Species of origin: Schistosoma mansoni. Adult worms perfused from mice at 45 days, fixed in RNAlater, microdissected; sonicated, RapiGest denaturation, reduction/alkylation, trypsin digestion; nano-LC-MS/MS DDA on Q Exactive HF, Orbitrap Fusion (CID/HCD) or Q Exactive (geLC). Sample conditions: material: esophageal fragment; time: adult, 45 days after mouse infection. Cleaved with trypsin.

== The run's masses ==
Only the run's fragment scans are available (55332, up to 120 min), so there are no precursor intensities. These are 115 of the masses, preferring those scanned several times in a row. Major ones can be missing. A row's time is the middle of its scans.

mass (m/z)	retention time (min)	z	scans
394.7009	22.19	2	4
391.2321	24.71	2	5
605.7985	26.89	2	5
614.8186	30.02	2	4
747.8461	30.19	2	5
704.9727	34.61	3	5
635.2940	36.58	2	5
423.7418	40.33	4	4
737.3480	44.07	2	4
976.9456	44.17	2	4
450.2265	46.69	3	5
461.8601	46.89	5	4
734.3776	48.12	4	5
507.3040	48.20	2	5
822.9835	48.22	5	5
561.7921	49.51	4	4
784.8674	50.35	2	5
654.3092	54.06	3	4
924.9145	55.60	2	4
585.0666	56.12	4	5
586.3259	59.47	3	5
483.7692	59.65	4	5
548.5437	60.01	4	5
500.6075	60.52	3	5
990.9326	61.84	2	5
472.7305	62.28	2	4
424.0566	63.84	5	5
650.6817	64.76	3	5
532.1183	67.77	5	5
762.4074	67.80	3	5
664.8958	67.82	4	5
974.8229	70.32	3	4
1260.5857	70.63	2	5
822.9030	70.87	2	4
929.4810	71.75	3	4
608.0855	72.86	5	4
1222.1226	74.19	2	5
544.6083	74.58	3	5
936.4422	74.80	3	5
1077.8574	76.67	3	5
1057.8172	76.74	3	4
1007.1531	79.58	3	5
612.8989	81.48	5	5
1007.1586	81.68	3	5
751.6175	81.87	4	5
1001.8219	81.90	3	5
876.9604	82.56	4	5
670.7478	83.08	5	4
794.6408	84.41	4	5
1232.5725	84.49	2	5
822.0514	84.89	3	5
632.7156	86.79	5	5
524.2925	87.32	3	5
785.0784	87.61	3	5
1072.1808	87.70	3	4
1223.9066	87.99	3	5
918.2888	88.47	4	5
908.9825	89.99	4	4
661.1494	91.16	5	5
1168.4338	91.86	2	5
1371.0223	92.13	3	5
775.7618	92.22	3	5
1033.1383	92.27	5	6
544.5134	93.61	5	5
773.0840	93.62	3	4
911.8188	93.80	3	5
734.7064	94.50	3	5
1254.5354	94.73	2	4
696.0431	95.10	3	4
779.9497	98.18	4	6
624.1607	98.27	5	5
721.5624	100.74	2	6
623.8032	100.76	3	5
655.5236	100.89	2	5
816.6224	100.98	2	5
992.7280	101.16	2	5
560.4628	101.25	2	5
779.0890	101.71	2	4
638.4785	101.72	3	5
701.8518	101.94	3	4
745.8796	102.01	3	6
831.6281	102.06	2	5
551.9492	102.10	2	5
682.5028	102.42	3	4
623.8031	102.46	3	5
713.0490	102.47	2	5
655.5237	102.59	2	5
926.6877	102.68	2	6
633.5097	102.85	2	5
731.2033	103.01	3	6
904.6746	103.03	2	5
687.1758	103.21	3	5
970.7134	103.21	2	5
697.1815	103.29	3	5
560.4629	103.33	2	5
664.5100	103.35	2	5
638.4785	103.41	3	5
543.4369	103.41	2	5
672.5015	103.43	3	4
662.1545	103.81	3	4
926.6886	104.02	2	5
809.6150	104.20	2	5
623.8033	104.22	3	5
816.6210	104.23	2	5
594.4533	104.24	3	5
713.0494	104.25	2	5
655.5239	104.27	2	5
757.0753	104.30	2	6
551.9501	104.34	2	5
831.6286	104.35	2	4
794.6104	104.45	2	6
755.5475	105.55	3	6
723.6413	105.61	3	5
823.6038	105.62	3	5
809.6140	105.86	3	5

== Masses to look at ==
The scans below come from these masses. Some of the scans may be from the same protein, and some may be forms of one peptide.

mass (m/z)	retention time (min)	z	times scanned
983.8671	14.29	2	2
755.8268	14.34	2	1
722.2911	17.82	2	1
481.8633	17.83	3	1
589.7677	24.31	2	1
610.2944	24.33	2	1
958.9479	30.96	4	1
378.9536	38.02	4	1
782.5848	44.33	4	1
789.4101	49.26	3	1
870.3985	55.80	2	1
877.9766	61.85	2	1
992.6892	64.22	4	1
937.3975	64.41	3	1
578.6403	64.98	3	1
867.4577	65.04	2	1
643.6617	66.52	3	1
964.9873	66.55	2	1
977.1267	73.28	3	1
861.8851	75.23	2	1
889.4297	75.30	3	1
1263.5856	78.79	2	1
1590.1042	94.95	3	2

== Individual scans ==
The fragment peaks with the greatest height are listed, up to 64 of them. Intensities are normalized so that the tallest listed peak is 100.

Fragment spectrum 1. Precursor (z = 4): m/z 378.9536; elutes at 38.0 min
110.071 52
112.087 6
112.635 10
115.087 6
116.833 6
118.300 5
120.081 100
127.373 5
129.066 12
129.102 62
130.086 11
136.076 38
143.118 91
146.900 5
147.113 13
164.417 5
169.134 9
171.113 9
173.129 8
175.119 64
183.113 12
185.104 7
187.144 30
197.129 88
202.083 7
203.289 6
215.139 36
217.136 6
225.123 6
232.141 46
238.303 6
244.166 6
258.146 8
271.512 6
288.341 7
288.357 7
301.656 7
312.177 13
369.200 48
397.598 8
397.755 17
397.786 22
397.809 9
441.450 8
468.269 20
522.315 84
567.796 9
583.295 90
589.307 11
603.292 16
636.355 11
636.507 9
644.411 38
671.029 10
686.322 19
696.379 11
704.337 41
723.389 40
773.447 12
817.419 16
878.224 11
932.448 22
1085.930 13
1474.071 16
Explained peaks: {"y1": 175.119, "y2": 232.141, "y3": 369.200, "y3(2+)": 185.104, "y4": 468.269, "y5": 583.295, "y6": 696.379, "b7": 817.419, "imm(H)": 110.071, "imm(R-17)": 112.087, "imm(F)": 120.081}
Plausible peptides:
- LDSRPFTIDVHGR, probability 0.99
Protein: Putative zyxin/trip6 (G4VQS1)

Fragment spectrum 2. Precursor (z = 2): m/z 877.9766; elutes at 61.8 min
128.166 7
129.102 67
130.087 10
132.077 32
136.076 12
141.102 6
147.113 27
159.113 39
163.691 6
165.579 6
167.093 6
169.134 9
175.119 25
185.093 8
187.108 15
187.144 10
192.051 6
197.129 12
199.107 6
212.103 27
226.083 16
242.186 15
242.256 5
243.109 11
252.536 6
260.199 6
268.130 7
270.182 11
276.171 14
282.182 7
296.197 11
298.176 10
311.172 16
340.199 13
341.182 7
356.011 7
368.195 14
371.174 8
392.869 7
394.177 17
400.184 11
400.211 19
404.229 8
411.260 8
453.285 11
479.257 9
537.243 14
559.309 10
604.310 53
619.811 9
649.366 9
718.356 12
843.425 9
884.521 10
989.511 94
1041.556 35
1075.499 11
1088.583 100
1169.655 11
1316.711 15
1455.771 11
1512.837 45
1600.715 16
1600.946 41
Explained peaks: {"y1": 147.113, "y3": 394.177, "y5": 604.310, "y6": 718.356, "y9": 989.511, "y10": 1088.583, "y14": 1455.771, "b2": 187.108, "y1-18": 129.102, "y1-17": 130.087, "b3-18": 282.182, "b7-18": 649.366, "a2": 159.113, "internal-VLG": 270.182, "internal-PNV": 311.172, "internal-GPNV": 368.195, "internal-PLC[Carbamidomethyl]": 371.174}
Plausible peptides:
- SVLGPNVVGTLNPLC[Carbamidomethyl]SK, probability 0.99
Protein: 26S proteasome non-ATPase regulatory subunit 5 (A0A3Q0KKZ0)

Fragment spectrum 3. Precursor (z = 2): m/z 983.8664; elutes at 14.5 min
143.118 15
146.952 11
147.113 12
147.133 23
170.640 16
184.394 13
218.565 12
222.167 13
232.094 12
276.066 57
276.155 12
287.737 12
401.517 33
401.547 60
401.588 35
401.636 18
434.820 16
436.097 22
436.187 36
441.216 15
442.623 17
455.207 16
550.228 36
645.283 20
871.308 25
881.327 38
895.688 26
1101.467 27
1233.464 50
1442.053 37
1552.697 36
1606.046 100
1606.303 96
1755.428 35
Explained peaks: {"y1": 147.113, "y2": 276.155, "y3": 436.187, "y4": 550.228, "y7": 881.327, "y10": 1233.464, "b7": 871.308, "a2": 143.118, "internal-C[Carbamidomethyl]DC[Carbamidomethyl]": 436.097}
Plausible peptides:
- AVC[Carbamidomethyl]DC[Carbamidomethyl]QHNTC[Carbamidomethyl]GNNC[Carbamidomethyl]EK, probability 0.90
Protein: Laminin subunit alpha-1 (A0A5K4FDV5)

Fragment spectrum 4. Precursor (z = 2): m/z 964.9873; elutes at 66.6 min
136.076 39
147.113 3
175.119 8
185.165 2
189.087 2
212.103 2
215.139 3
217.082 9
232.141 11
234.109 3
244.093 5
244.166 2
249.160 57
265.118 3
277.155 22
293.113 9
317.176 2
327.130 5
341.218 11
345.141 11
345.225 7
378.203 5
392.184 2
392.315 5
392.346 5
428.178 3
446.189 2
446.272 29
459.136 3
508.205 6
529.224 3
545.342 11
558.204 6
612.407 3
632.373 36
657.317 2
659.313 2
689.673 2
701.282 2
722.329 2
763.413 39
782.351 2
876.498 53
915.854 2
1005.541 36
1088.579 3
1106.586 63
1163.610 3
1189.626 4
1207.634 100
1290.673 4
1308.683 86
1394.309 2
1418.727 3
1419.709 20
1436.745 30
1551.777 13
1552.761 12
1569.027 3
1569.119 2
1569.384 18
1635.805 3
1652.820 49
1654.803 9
Explained peaks: {"y1": 175.119, "y2": 232.141, "y3": 345.225, "y4": 446.272, "y5": 545.342, "y6": 632.373, "y7": 763.413, "y8": 876.498, "y9": 1005.541, "y10": 1106.586, "y11": 1207.634, "y12": 1308.683, "y13": 1436.745, "y14": 1551.777, "y15": 1652.820, "b2": 277.155, "b3": 378.203, "b6": 722.329, "y10-18": 1088.579, "y11-18": 1189.626, "y12-18": 1290.673, "y13-18": 1418.727, "y13-17": 1419.709, "y15-17": 1635.805, "a2": 249.160, "internal-TD-28": 189.087, "internal-IT": 215.139, "internal-TD": 217.082, "internal-DQ": 244.093, "internal-TDQ-18": 327.130, "internal-TDQ": 345.141, "internal-TDQT": 446.189, "imm(Y)": 136.076}
Plausible peptides:
- YITDQTTTELMSVTLGR, probability 0.99
Protein: Laminin subunit alpha-1 (A0A5K4FDV5)

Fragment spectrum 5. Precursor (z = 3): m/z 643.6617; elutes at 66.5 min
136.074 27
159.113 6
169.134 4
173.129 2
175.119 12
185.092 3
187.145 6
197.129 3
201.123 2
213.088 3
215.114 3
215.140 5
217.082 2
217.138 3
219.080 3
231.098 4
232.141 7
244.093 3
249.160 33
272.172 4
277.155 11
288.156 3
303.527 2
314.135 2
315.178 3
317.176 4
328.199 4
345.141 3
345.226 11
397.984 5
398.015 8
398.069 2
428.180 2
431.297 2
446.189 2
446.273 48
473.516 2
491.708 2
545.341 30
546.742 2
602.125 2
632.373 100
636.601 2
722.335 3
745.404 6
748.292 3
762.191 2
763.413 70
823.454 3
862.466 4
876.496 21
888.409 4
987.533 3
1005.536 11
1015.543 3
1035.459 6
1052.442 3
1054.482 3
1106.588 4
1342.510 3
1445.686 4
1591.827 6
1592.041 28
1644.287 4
The same neutral mass as scan 4, in a different charge state and at about the same time. Recurring here: that scan's y3, y4, y5, y6, y7, y8, y9 and y10.
Explained peaks: {"y1": 175.119, "y2": 232.141, "y3": 345.226, "y4": 446.273, "y5": 545.341, "y6": 632.373, "y7": 763.413, "y8": 876.496, "y9": 1005.536, "y10": 1106.588, "b2": 277.155, "b6": 722.335, "y2-17": 215.114, "y3-17": 328.199, "y7-18": 745.404, "y9-18": 987.533, "b9-18": 1035.459, "a2": 249.160, "internal-VT-28": 173.129, "internal-IT-28": 187.145, "internal-IT-18": 197.129, "internal-VT": 201.123, "internal-TE-18": 213.088, "internal-IT": 215.140, "internal-TD": 217.082, "internal-MS": 219.080, "internal-TE": 231.098, "internal-DQ": 244.093, "internal-SVT": 288.156, "internal-TDQ": 345.141, "internal-TDQT": 446.189, "imm(Y)": 136.074}
Plausible peptides:
- YITDQTTTELMSVTLGR, probability 0.99
Protein: Laminin subunit alpha-1 (A0A5K4FDV5)

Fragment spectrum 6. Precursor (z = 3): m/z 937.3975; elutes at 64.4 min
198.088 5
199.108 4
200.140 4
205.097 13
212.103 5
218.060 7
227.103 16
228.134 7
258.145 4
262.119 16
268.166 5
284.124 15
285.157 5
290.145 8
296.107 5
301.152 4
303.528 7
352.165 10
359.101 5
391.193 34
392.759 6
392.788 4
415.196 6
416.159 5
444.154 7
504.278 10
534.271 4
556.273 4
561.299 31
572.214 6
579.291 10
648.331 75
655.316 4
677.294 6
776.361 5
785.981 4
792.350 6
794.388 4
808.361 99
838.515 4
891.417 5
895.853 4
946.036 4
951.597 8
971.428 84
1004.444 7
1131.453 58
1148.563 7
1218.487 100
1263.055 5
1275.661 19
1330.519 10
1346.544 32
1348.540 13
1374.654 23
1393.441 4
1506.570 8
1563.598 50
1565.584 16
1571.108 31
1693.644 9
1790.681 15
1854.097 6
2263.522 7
Explained peaks: {"y2": 290.145, "y3": 391.193, "y4": 504.278, "y5": 561.299, "y6": 648.331, "y7": 808.361, "y8": 971.428, "y9": 1131.453, "y10": 1218.487, "y11": 1346.544, "y12": 1506.570, "y13": 1563.598, "b2": 205.097, "b3": 352.165, "b5": 579.291, "b6-17": 677.294, "b7-17": 776.361, "b9-17": 1004.444, "internal-PE-28": 199.108, "internal-NL-28": 200.140, "internal-NP": 212.103, "internal-GC[Carbamidomethyl]": 218.060, "internal-PE": 227.103, "internal-NL": 228.134, "internal-SGL": 258.145, "internal-FN": 262.119, "internal-PEG": 284.124, "internal-PEGC[Carbamidomethyl]": 444.154, "internal-PEGC[Carbamidomethyl]Q": 572.214}
Plausible peptides:
- GFFNLDVNNPEGC[Carbamidomethyl]QSC[Carbamidomethyl]YC[Carbamidomethyl]SGLTDR, probability 0.90
Protein: Laminin subunit alpha-1 (A0A5K4FDV5)

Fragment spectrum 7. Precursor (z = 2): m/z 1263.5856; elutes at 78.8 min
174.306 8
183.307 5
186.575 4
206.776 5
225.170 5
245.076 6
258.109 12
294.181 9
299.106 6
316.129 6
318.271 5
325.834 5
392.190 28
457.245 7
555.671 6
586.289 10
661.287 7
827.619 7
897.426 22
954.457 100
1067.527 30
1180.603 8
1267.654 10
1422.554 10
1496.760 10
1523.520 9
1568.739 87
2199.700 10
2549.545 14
Explained peaks: {"y2": 294.181, "y3": 457.245, "y4": 586.289, "y7": 897.426, "y8": 954.457, "y11": 1267.654, "b2": 258.109, "internal-DE": 245.076, "internal-WE": 316.129}
Plausible peptides:
- EQWETENNVESILGPVDEYFK, probability 0.90
Protein: Jab1/MPN domain metalloenzyme (M67 family) (A0A3Q0KLT6)

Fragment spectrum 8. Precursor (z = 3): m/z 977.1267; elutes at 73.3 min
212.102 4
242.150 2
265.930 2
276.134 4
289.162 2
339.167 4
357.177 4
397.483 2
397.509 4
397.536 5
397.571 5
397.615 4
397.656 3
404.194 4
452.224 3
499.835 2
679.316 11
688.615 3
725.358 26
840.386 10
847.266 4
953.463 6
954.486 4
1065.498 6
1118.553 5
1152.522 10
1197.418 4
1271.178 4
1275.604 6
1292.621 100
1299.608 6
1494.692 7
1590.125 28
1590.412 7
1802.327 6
Explained peaks: {"y2": 289.162, "y3": 452.224, "y6": 725.358, "y7": 840.386, "y8": 953.463, "y11": 1292.621, "y13": 1494.692, "b2": 276.134, "b3": 404.194, "b10": 1118.553, "y11-17": 1275.604, "internal-PN": 212.102, "internal-QL": 242.150, "internal-QLD": 357.177}
Plausible peptides:
- FQQLQTLSGDWMAMPNQLDSSVYNR, probability 0.90
Protein: Laminin subunit alpha-1 (A0A5K4FDV5)

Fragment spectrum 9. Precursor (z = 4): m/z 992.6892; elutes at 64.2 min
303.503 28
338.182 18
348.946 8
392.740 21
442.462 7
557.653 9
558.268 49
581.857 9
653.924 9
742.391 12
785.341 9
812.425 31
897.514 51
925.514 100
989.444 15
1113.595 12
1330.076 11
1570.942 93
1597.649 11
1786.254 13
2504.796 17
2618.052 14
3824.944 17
Explained peaks: {"y2": 338.182, "y4": 558.268, "y6": 742.391, "y8": 989.444, "b8": 812.425, "b9": 925.514, "a9": 897.514}
Plausible peptides:
- AIRDEIGGIPNIEEC[Carbamidomethyl]IC[Carbamidomethyl]PNGYSGSSC[Carbamidomethyl]ESC[Carbamidomethyl]AIGYYR, probability 0.60
- something unlisted, probability 0.40
Protein: Laminin subunit alpha-1 (A0A5K4FDV5), if the peptide is right

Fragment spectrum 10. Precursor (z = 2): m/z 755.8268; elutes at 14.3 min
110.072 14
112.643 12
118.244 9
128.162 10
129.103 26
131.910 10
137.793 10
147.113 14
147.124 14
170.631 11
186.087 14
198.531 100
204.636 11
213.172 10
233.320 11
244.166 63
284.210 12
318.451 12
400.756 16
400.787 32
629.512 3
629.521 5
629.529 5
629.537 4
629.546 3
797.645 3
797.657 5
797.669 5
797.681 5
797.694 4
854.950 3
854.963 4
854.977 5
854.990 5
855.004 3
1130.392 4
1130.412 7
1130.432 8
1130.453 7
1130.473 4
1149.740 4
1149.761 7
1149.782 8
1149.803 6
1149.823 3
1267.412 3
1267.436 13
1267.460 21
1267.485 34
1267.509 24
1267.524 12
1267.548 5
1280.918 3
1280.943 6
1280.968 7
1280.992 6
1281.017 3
Explained peaks: {"y1": 147.113, "y2": 244.166, "b2": 186.087, "b9": 1130.432, "b10": 1267.485, "y1-18": 129.103, "imm(H)": 110.072}
Plausible peptides:
- GQPC[Carbamidomethyl]RPC[Carbamidomethyl]NC[Carbamidomethyl]HPK, probability 0.90
Protein: Laminin subunit alpha-1 (A0A5K4FDV5)

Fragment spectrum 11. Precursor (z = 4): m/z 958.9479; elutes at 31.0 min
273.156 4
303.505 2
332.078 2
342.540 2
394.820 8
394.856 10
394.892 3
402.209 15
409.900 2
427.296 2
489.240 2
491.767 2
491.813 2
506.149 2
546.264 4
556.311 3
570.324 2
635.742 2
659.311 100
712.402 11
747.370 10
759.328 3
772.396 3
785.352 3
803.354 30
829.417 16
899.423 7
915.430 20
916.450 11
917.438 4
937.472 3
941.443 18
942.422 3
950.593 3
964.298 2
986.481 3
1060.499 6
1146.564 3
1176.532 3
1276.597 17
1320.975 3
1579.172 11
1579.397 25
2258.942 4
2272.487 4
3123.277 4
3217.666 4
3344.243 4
Explained peaks: no assignments
Plausible peptides: none found

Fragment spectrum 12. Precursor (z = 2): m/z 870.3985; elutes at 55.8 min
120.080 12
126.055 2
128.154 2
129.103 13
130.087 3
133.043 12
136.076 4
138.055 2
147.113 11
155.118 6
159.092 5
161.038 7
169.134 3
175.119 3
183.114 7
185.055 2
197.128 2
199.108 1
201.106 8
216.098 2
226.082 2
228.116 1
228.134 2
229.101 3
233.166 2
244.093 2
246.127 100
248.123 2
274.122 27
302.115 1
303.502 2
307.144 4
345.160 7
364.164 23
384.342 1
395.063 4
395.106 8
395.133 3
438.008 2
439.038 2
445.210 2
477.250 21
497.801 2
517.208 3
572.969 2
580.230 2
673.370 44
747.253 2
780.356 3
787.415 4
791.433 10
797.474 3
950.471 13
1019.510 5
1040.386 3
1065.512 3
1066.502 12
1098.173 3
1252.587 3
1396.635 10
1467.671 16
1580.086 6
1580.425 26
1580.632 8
Explained peaks: {"y1": 147.113, "y2": 307.144, "y3": 364.164, "y4": 477.250, "y6": 673.370, "y7": 787.415, "y8": 950.471, "y9": 1065.512, "b2": 274.122, "b3": 345.160, "y1-18": 129.103, "y1-17": 130.087, "a1": 133.043, "a2": 246.127, "internal-PV-28": 169.134, "internal-PV": 197.128, "internal-AGS": 216.098, "internal-WD": 302.115, "imm(Y)": 136.076, "imm(W)": 159.092}
Plausible peptides:
- C[Carbamidomethyl]IAGSWDYNPVIGC[Carbamidomethyl]K, probability 0.99
Protein: Laminin subunit alpha-1 (A0A5K4FDV5)

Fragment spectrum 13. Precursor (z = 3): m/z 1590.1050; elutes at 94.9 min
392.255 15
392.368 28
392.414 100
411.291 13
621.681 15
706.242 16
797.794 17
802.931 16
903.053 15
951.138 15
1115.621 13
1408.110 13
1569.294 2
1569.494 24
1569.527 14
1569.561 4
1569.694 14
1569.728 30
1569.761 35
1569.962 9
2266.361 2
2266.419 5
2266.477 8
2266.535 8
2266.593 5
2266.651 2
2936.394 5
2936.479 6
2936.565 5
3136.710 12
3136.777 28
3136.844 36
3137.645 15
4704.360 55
Explained peaks: no assignments
Plausible peptides: none found

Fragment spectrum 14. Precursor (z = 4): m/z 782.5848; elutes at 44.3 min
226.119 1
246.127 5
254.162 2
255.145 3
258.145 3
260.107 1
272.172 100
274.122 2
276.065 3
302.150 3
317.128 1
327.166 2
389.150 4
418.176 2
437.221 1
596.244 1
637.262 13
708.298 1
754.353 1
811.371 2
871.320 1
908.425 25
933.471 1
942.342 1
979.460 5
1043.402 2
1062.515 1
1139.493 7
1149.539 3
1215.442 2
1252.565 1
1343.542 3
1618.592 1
Explained peaks: {"y2": 272.172, "y6": 754.353, "y7": 811.371, "y8": 908.425, "y9": 979.460, "y10": 1139.493, "y11": 1252.565, "b3": 258.145, "b4": 418.176, "y2-18": 254.162, "y2-17": 255.145, "internal-APG": 226.119, "internal-C[Carbamidomethyl]I-28": 246.127, "internal-VC[Carbamidomethyl]": 260.107, "internal-C[Carbamidomethyl]I": 274.122, "internal-DC[Carbamidomethyl]": 276.065, "internal-PGF": 302.150, "internal-GVC[Carbamidomethyl]": 317.128, "internal-C[Carbamidomethyl]ID": 389.150, "internal-PGFYGD": 637.262}
Plausible peptides:
- TGVC[Carbamidomethyl]IDC[Carbamidomethyl]AHNTAGDKC[Carbamidomethyl]DIC[Carbamidomethyl]APGFYGDPR, probability 0.90
Protein: Laminin subunit alpha-1 (A0A5K4FDV5)

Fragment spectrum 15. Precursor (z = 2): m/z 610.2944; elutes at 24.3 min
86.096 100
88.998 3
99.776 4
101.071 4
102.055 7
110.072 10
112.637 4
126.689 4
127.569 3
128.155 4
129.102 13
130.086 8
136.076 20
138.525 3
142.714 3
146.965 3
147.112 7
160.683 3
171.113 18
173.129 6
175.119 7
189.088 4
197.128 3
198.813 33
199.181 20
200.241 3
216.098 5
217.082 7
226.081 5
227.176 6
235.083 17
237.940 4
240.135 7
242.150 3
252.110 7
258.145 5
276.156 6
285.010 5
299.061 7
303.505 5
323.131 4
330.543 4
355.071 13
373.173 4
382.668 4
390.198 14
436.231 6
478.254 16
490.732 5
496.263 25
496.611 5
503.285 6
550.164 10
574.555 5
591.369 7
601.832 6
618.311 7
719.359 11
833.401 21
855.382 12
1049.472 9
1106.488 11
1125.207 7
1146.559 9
Explained peaks: {"y1": 147.112, "y2": 276.156, "y3": 390.198, "y4": 503.285, "y5": 618.311, "y6": 719.359, "y7": 833.401, "y9": 1049.472, "y10": 1106.488, "b2": 171.113, "b3": 258.145, "y1-18": 129.102, "y1-17": 130.086, "y3-17": 373.173, "b3-18": 240.135, "imm(L/I)": 86.096, "imm(E)": 102.055}
Plausible peptides:
- LGSENTDLNEK, probability 0.99
Protein: ENTH domain-containing protein (A0A5K4F413)

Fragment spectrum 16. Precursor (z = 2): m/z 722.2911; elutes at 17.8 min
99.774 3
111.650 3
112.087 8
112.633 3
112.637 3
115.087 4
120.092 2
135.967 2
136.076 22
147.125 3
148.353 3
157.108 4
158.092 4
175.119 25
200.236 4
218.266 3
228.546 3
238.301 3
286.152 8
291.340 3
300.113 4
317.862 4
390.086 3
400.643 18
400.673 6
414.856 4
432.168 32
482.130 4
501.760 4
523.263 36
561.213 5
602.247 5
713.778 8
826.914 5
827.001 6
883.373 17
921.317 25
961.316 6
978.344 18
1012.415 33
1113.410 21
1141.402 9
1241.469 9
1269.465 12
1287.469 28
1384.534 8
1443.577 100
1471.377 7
Explained peaks: {"y1": 175.119, "y4": 523.263, "y7": 883.373, "y8": 1012.415, "y10": 1287.469, "b3": 432.168, "b4": 561.213, "b7": 921.317, "b8": 978.344, "b9": 1141.402, "b10": 1269.465, "y1-18": 157.108, "y1-17": 158.092, "y2-17": 286.152, "b2-17": 300.113, "b8-17": 961.316, "a9": 1113.410, "a10": 1241.469, "prec-17(2+)": 713.778, "prec": 1443.577, "imm(R-17)": 112.087, "imm(Y)": 136.076}
Plausible peptides:
- RC[Carbamidomethyl]DEC[Carbamidomethyl]AEGYQR, probability 0.99
Protein: Laminin subunit alpha-1 (A0A5K4FDV5)

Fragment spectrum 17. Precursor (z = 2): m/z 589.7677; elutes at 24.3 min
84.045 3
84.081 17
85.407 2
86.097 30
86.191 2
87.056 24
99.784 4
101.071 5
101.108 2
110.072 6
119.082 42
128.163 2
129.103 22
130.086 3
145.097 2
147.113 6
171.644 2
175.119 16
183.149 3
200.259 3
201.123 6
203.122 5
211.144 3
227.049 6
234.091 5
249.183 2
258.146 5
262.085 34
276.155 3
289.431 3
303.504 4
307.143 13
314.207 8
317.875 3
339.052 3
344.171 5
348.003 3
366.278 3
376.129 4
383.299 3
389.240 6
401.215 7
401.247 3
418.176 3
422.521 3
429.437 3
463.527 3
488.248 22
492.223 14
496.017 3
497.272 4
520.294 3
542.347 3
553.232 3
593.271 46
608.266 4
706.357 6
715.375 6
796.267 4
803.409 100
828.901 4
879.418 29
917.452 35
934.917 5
Explained peaks: {"y1": 147.113, "y2": 307.143, "y4": 492.223, "y5": 593.271, "y6": 706.357, "y7": 803.409, "y8": 917.452, "b2": 262.085, "b3": 376.129, "y1-18": 129.103, "y1-17": 130.086, "y3-17": 418.176, "a2": 234.091, "internal-PI-28": 183.149, "internal-PI": 211.144, "internal-PITGQ": 497.272, "imm(Q-17)": 84.045, "imm(K-17)": 84.081, "imm(L/I)": 86.097, "imm(N)": 87.056, "imm(Q)": 101.071, "imm(K)": 101.108}
Plausible peptides:
- TC[Carbamidomethyl]NPITGQC[Carbamidomethyl]K, probability 0.99
Protein: Laminin subunit alpha-1 (A0A5K4FDV5)

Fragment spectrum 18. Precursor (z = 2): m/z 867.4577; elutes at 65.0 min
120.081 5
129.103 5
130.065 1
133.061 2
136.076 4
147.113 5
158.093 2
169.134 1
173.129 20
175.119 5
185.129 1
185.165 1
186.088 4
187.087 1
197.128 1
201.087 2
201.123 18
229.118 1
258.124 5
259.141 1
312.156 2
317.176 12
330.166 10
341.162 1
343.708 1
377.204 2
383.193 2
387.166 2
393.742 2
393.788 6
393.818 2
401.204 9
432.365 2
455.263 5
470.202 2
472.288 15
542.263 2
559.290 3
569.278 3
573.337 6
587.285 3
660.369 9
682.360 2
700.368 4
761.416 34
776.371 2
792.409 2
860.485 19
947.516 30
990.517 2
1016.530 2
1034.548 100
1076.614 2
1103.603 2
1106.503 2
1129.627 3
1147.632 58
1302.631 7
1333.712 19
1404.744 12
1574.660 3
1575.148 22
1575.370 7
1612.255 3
Explained peaks: {"y1": 175.119, "y4": 472.288, "y5": 573.337, "y6": 660.369, "y7": 761.416, "y8": 860.485, "y9": 947.516, "y10": 1034.548, "y11": 1147.632, "y12": 1333.712, "y13": 1404.744, "b2": 201.123, "b3": 330.166, "b4": 401.204, "b5": 587.285, "b6": 700.368, "y1-17": 158.093, "y2-17": 259.141, "y4-17": 455.263, "y10-18": 1016.530, "y11-18": 1129.627, "b3-18": 312.156, "b4-18": 383.193, "b5-18": 569.278, "b6-18": 682.360, "a2": 173.129, "a5": 559.290, "internal-PV-28": 169.134, "internal-PV": 197.128, "internal-EA": 201.087, "internal-VE": 229.118, "internal-AW": 258.124, "internal-EAW": 387.166}
Plausible peptides:
- TVEAWLSSVTSTPVTR, probability 0.99
Protein: Laminin subunit alpha-1 (A0A5K4FDV5)

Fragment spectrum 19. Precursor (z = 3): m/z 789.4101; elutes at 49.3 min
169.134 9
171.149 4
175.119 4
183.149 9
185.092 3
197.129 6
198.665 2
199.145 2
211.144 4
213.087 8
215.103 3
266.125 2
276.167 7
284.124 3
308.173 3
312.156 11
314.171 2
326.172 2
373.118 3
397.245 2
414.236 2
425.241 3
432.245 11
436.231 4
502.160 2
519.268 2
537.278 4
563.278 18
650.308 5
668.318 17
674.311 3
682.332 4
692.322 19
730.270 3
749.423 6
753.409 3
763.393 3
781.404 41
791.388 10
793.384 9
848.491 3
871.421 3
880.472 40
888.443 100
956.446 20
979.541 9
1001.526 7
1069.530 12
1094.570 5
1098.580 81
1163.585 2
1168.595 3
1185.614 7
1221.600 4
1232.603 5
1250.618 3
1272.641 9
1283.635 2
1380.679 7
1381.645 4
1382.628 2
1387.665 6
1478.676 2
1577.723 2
Explained peaks: {"y1": 175.119, "y2": 276.167, "y5": 563.278, "y6": 692.322, "y7": 791.388, "y8": 888.443, "y9": 1001.526, "y10": 1098.580, "y11": 1185.614, "y12": 1272.641, "y13": 1387.665, "b3": 308.173, "b4": 436.231, "b5": 537.278, "b6": 668.318, "b7": 781.404, "b8": 880.472, "b9": 979.541, "b10": 1094.570, "y6-18": 674.311, "y8-17": 871.421, "y11-17": 1168.595, "b5-18": 519.268, "b6-18": 650.308, "b7-18": 763.393, "b11-18": 1163.585, "b12-18": 1250.618, "a7": 753.409, "internal-PV-28": 169.134, "internal-PL-28": 183.149, "internal-SP": 185.092, "internal-PV": 197.129, "internal-PL": 211.144, "internal-VD": 215.103, "internal-HQ": 266.125, "internal-VVD": 314.171, "internal-PVE": 326.172}
Plausible peptides:
- VAHQTMIVVDSSPLPVEGTETR, probability 0.99
Protein: Jab1/MPN domain metalloenzyme (M67 family) (A0A3Q0KLT6)
Another precursor seems to contribute: VVPDVIYTQPYER, 2+, precursor 789.91. Ions: b2 199.145, y6 793.384, y7 956.446, y8 1069.530, y10 1283.635, y11 1380.679

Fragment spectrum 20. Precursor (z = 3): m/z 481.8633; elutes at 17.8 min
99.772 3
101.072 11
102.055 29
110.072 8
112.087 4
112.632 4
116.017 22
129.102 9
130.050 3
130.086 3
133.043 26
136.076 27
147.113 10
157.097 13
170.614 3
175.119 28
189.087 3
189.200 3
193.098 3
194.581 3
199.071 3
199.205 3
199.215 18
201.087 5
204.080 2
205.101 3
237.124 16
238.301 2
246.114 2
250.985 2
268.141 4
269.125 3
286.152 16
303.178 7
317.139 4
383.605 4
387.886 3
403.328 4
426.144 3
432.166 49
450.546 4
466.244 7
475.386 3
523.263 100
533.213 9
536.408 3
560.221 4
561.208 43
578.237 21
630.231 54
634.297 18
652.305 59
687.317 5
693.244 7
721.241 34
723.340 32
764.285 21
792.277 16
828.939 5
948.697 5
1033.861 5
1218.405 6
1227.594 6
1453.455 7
Same neutral mass as scan 16, at another charge and at about the same time. The peaks in common include that scan's b3, b4, y1 and y4.
Explained peaks: {"y1": 175.119, "y2": 303.178, "y3": 466.244, "y4": 523.263, "y5": 652.305, "y6": 723.340, "b2": 317.139, "b3": 432.166, "b4": 561.208, "b5": 721.241, "b6": 792.277, "y2-17": 286.152, "y5-18": 634.297, "a4": 533.213, "a5": 693.244, "a6": 764.285, "internal-AE": 201.087, "imm(Q)": 101.072, "imm(E)": 102.055, "imm(R-17)": 112.087, "imm(C(cam))": 133.043, "imm(Y)": 136.076}
Plausible peptides:
- RC[Carbamidomethyl]DEC[Carbamidomethyl]AEGYQR, probability 0.99
Protein: Laminin subunit alpha-1 (A0A5K4FDV5)

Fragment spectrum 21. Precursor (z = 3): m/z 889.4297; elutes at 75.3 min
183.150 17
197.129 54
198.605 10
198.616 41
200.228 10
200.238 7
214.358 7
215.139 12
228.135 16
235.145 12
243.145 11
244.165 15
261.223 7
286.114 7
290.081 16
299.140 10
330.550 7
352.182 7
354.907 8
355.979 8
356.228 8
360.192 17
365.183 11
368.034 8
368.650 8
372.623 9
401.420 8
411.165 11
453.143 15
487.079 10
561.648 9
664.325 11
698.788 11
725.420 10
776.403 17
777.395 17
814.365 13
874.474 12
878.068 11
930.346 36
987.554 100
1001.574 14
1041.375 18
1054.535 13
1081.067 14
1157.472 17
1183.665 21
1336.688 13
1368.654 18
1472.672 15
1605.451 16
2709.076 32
Explained peaks: no assignments
Plausible peptides: unknown

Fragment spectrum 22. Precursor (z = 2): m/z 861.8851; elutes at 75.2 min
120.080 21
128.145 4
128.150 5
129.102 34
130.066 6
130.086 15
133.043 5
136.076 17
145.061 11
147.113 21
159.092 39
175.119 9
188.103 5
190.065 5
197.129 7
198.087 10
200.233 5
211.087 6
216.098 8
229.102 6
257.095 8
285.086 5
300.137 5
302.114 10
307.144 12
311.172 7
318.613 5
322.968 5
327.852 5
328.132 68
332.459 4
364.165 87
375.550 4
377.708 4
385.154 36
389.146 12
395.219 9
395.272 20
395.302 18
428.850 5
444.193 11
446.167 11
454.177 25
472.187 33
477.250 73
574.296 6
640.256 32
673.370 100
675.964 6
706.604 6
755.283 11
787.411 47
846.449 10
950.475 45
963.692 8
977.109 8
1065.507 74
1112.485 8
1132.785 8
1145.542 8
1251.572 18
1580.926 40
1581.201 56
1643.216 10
Relative to scan 12, this peptide measures about 17.03 Da lighter. Shared peaks include scan 12's y1, y2, y3, y4, y6, y7, y8 and y9. Moved by the same mass: that scan's b2 to 257.095, b3 to 328.132.
Explained peaks: {"y1": 147.113, "y2": 307.144, "y3": 364.165, "y4": 477.250, "y6": 673.370, "y7": 787.411, "y8": 950.475, "y9": 1065.507, "y10": 1251.572, "b2": 257.095, "b3": 328.132, "b4": 385.154, "b5": 472.187, "y1-18": 129.102, "y1-17": 130.086, "b5-18": 454.177, "b6-18": 640.256, "b7-18": 755.283, "a2": 229.102, "a3": 300.137, "a5": 444.193, "internal-GS": 145.061, "internal-PV": 197.129, "internal-AGS-18": 198.087, "internal-AGS": 216.098, "internal-WD": 302.114, "internal-NPV": 311.172, "internal-SWD": 389.146, "internal-GSWD": 446.167, "imm(C(cam))": 133.043, "imm(Y)": 136.076, "imm(W)": 159.092}
Plausible peptides:
- C[Pyro-carbamidomethyl]IAGSWDYNPVIGC[Carbamidomethyl]K, probability 0.75
- something unlisted, probability 0.25
Protein: Laminin subunit alpha-1 (A0A5K4FDV5), if the peptide is right

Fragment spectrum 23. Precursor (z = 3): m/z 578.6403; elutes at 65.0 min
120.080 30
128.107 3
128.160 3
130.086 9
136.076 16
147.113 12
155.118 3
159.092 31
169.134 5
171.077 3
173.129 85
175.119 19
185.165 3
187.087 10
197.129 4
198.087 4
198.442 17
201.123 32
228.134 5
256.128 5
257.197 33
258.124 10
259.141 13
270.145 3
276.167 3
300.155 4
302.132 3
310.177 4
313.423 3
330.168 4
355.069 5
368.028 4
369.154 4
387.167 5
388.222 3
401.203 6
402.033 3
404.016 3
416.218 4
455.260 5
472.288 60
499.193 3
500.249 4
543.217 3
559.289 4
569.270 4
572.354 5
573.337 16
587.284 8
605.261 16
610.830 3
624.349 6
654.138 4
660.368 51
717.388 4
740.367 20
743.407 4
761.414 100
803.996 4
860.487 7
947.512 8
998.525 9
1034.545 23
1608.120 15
The same neutral mass as scan 18, in a different charge state and at about the same time. Recurring here: scan 18's y1, y4, y5, y6, y7, y8, y9 and y10.
Explained peaks: {"y1": 175.119, "y2": 276.167, "y4": 472.288, "y5": 573.337, "y6": 660.368, "y7": 761.414, "y8": 860.487, "y9": 947.512, "y10": 1034.545, "b2": 201.123, "b3": 330.168, "b4": 401.203, "b5": 587.284, "y2-17": 259.141, "y4-17": 455.260, "y4-17(2+)": 228.134, "y7-18": 743.407, "b5-18": 569.270, "a2": 173.129, "a5": 559.289, "internal-PV-28": 169.134, "internal-PV": 197.129, "internal-AW": 258.124, "internal-VEA": 300.155, "internal-EAW-18": 369.154, "internal-EAW": 387.167, "internal-EAWL": 500.249, "imm(W)": 159.092}
Plausible peptides:
- TVEAWLSSVTSTPVTR, probability 0.99
Protein: Laminin subunit alpha-1 (A0A5K4FDV5)

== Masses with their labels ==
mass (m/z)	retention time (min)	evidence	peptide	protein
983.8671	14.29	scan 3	AVC[Carbamidomethyl]DC[Carbamidomethyl]QHNTC[Carbamidomethyl]GNNC[Carbamidomethyl]EK	Laminin subunit alpha-1 (A0A5K4FDV5)
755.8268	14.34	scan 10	GQPC[Carbamidomethyl]RPC[Carbamidomethyl]NC[Carbamidomethyl]HPK	Laminin subunit alpha-1 (A0A5K4FDV5)
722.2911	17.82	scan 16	RC[Carbamidomethyl]DEC[Carbamidomethyl]AEGYQR	Laminin subunit alpha-1 (A0A5K4FDV5)
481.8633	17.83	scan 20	RC[Carbamidomethyl]DEC[Carbamidomethyl]AEGYQR	Laminin subunit alpha-1 (A0A5K4FDV5)
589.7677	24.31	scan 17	TC[Carbamidomethyl]NPITGQC[Carbamidomethyl]K	Laminin subunit alpha-1 (A0A5K4FDV5)
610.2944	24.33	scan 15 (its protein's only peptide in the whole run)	LGSENTDLNEK	ENTH domain-containing protein (A0A5K4F413) (rests on one peptide)
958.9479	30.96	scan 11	unknown	-
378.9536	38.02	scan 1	LDSRPFTIDVHGR	Putative zyxin/trip6 (G4VQS1)
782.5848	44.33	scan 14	TGVC[Carbamidomethyl]IDC[Carbamidomethyl]AHNTAGDKC[Carbamidomethyl]DIC[Carbamidomethyl]APGFYGDPR	Laminin subunit alpha-1 (A0A5K4FDV5)
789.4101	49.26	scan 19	VAHQTMIVVDSSPLPVEGTETR	Jab1/MPN domain metalloenzyme (M67 family) (A0A3Q0KLT6)
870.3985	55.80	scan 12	C[Carbamidomethyl]IAGSWDYNPVIGC[Carbamidomethyl]K	Laminin subunit alpha-1 (A0A5K4FDV5)
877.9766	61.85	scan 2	SVLGPNVVGTLNPLC[Carbamidomethyl]SK	26S proteasome non-ATPase regulatory subunit 5 (A0A3Q0KKZ0)
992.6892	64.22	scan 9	AIRDEIGGIPNIEEC[Carbamidomethyl]IC[Carbamidomethyl]PNGYSGSSC[Carbamidomethyl]ESC[Carbamidomethyl]AIGYYR (uncertain)	Laminin subunit alpha-1 (A0A5K4FDV5), if the peptide is right
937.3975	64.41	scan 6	GFFNLDVNNPEGC[Carbamidomethyl]QSC[Carbamidomethyl]YC[Carbamidomethyl]SGLTDR	Laminin subunit alpha-1 (A0A5K4FDV5)
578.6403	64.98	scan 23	TVEAWLSSVTSTPVTR	Laminin subunit alpha-1 (A0A5K4FDV5)
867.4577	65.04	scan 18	TVEAWLSSVTSTPVTR	Laminin subunit alpha-1 (A0A5K4FDV5)
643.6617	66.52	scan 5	YITDQTTTELMSVTLGR	Laminin subunit alpha-1 (A0A5K4FDV5)
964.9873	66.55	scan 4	YITDQTTTELMSVTLGR	Laminin subunit alpha-1 (A0A5K4FDV5)
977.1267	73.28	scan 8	FQQLQTLSGDWMAMPNQLDSSVYNR	Laminin subunit alpha-1 (A0A5K4FDV5)
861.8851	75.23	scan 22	C[Pyro-carbamidomethyl]IAGSWDYNPVIGC[Carbamidomethyl]K (uncertain)	Laminin subunit alpha-1 (A0A5K4FDV5), if the peptide is right
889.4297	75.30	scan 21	unknown	-
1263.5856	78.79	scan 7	EQWETENNVESILGPVDEYFK	Jab1/MPN domain metalloenzyme (M67 family) (A0A3Q0KLT6)
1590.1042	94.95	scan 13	unknown	-

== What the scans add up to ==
- Scans 3, 4, 5, 6, 8, 10, 12, 14, 16, 17, 18, 20 and 23: 10 peptides of Laminin subunit alpha-1 (A0A5K4FDV5). These scans cover residues 281-305, 339-354, 479-489, 537-560, 622-637, 801-817, 903-930, 1042-1053, 1157-1166 and 1279-1293 of its 3681 residues. Scans 9 and 22 may belong here too.
- Scans 7 and 19: 2 peptides of Jab1/MPN domain metalloenzyme (M67 family) (A0A3Q0KLT6). These scans cover residues 32-52 and 107-128 of its 347 residues.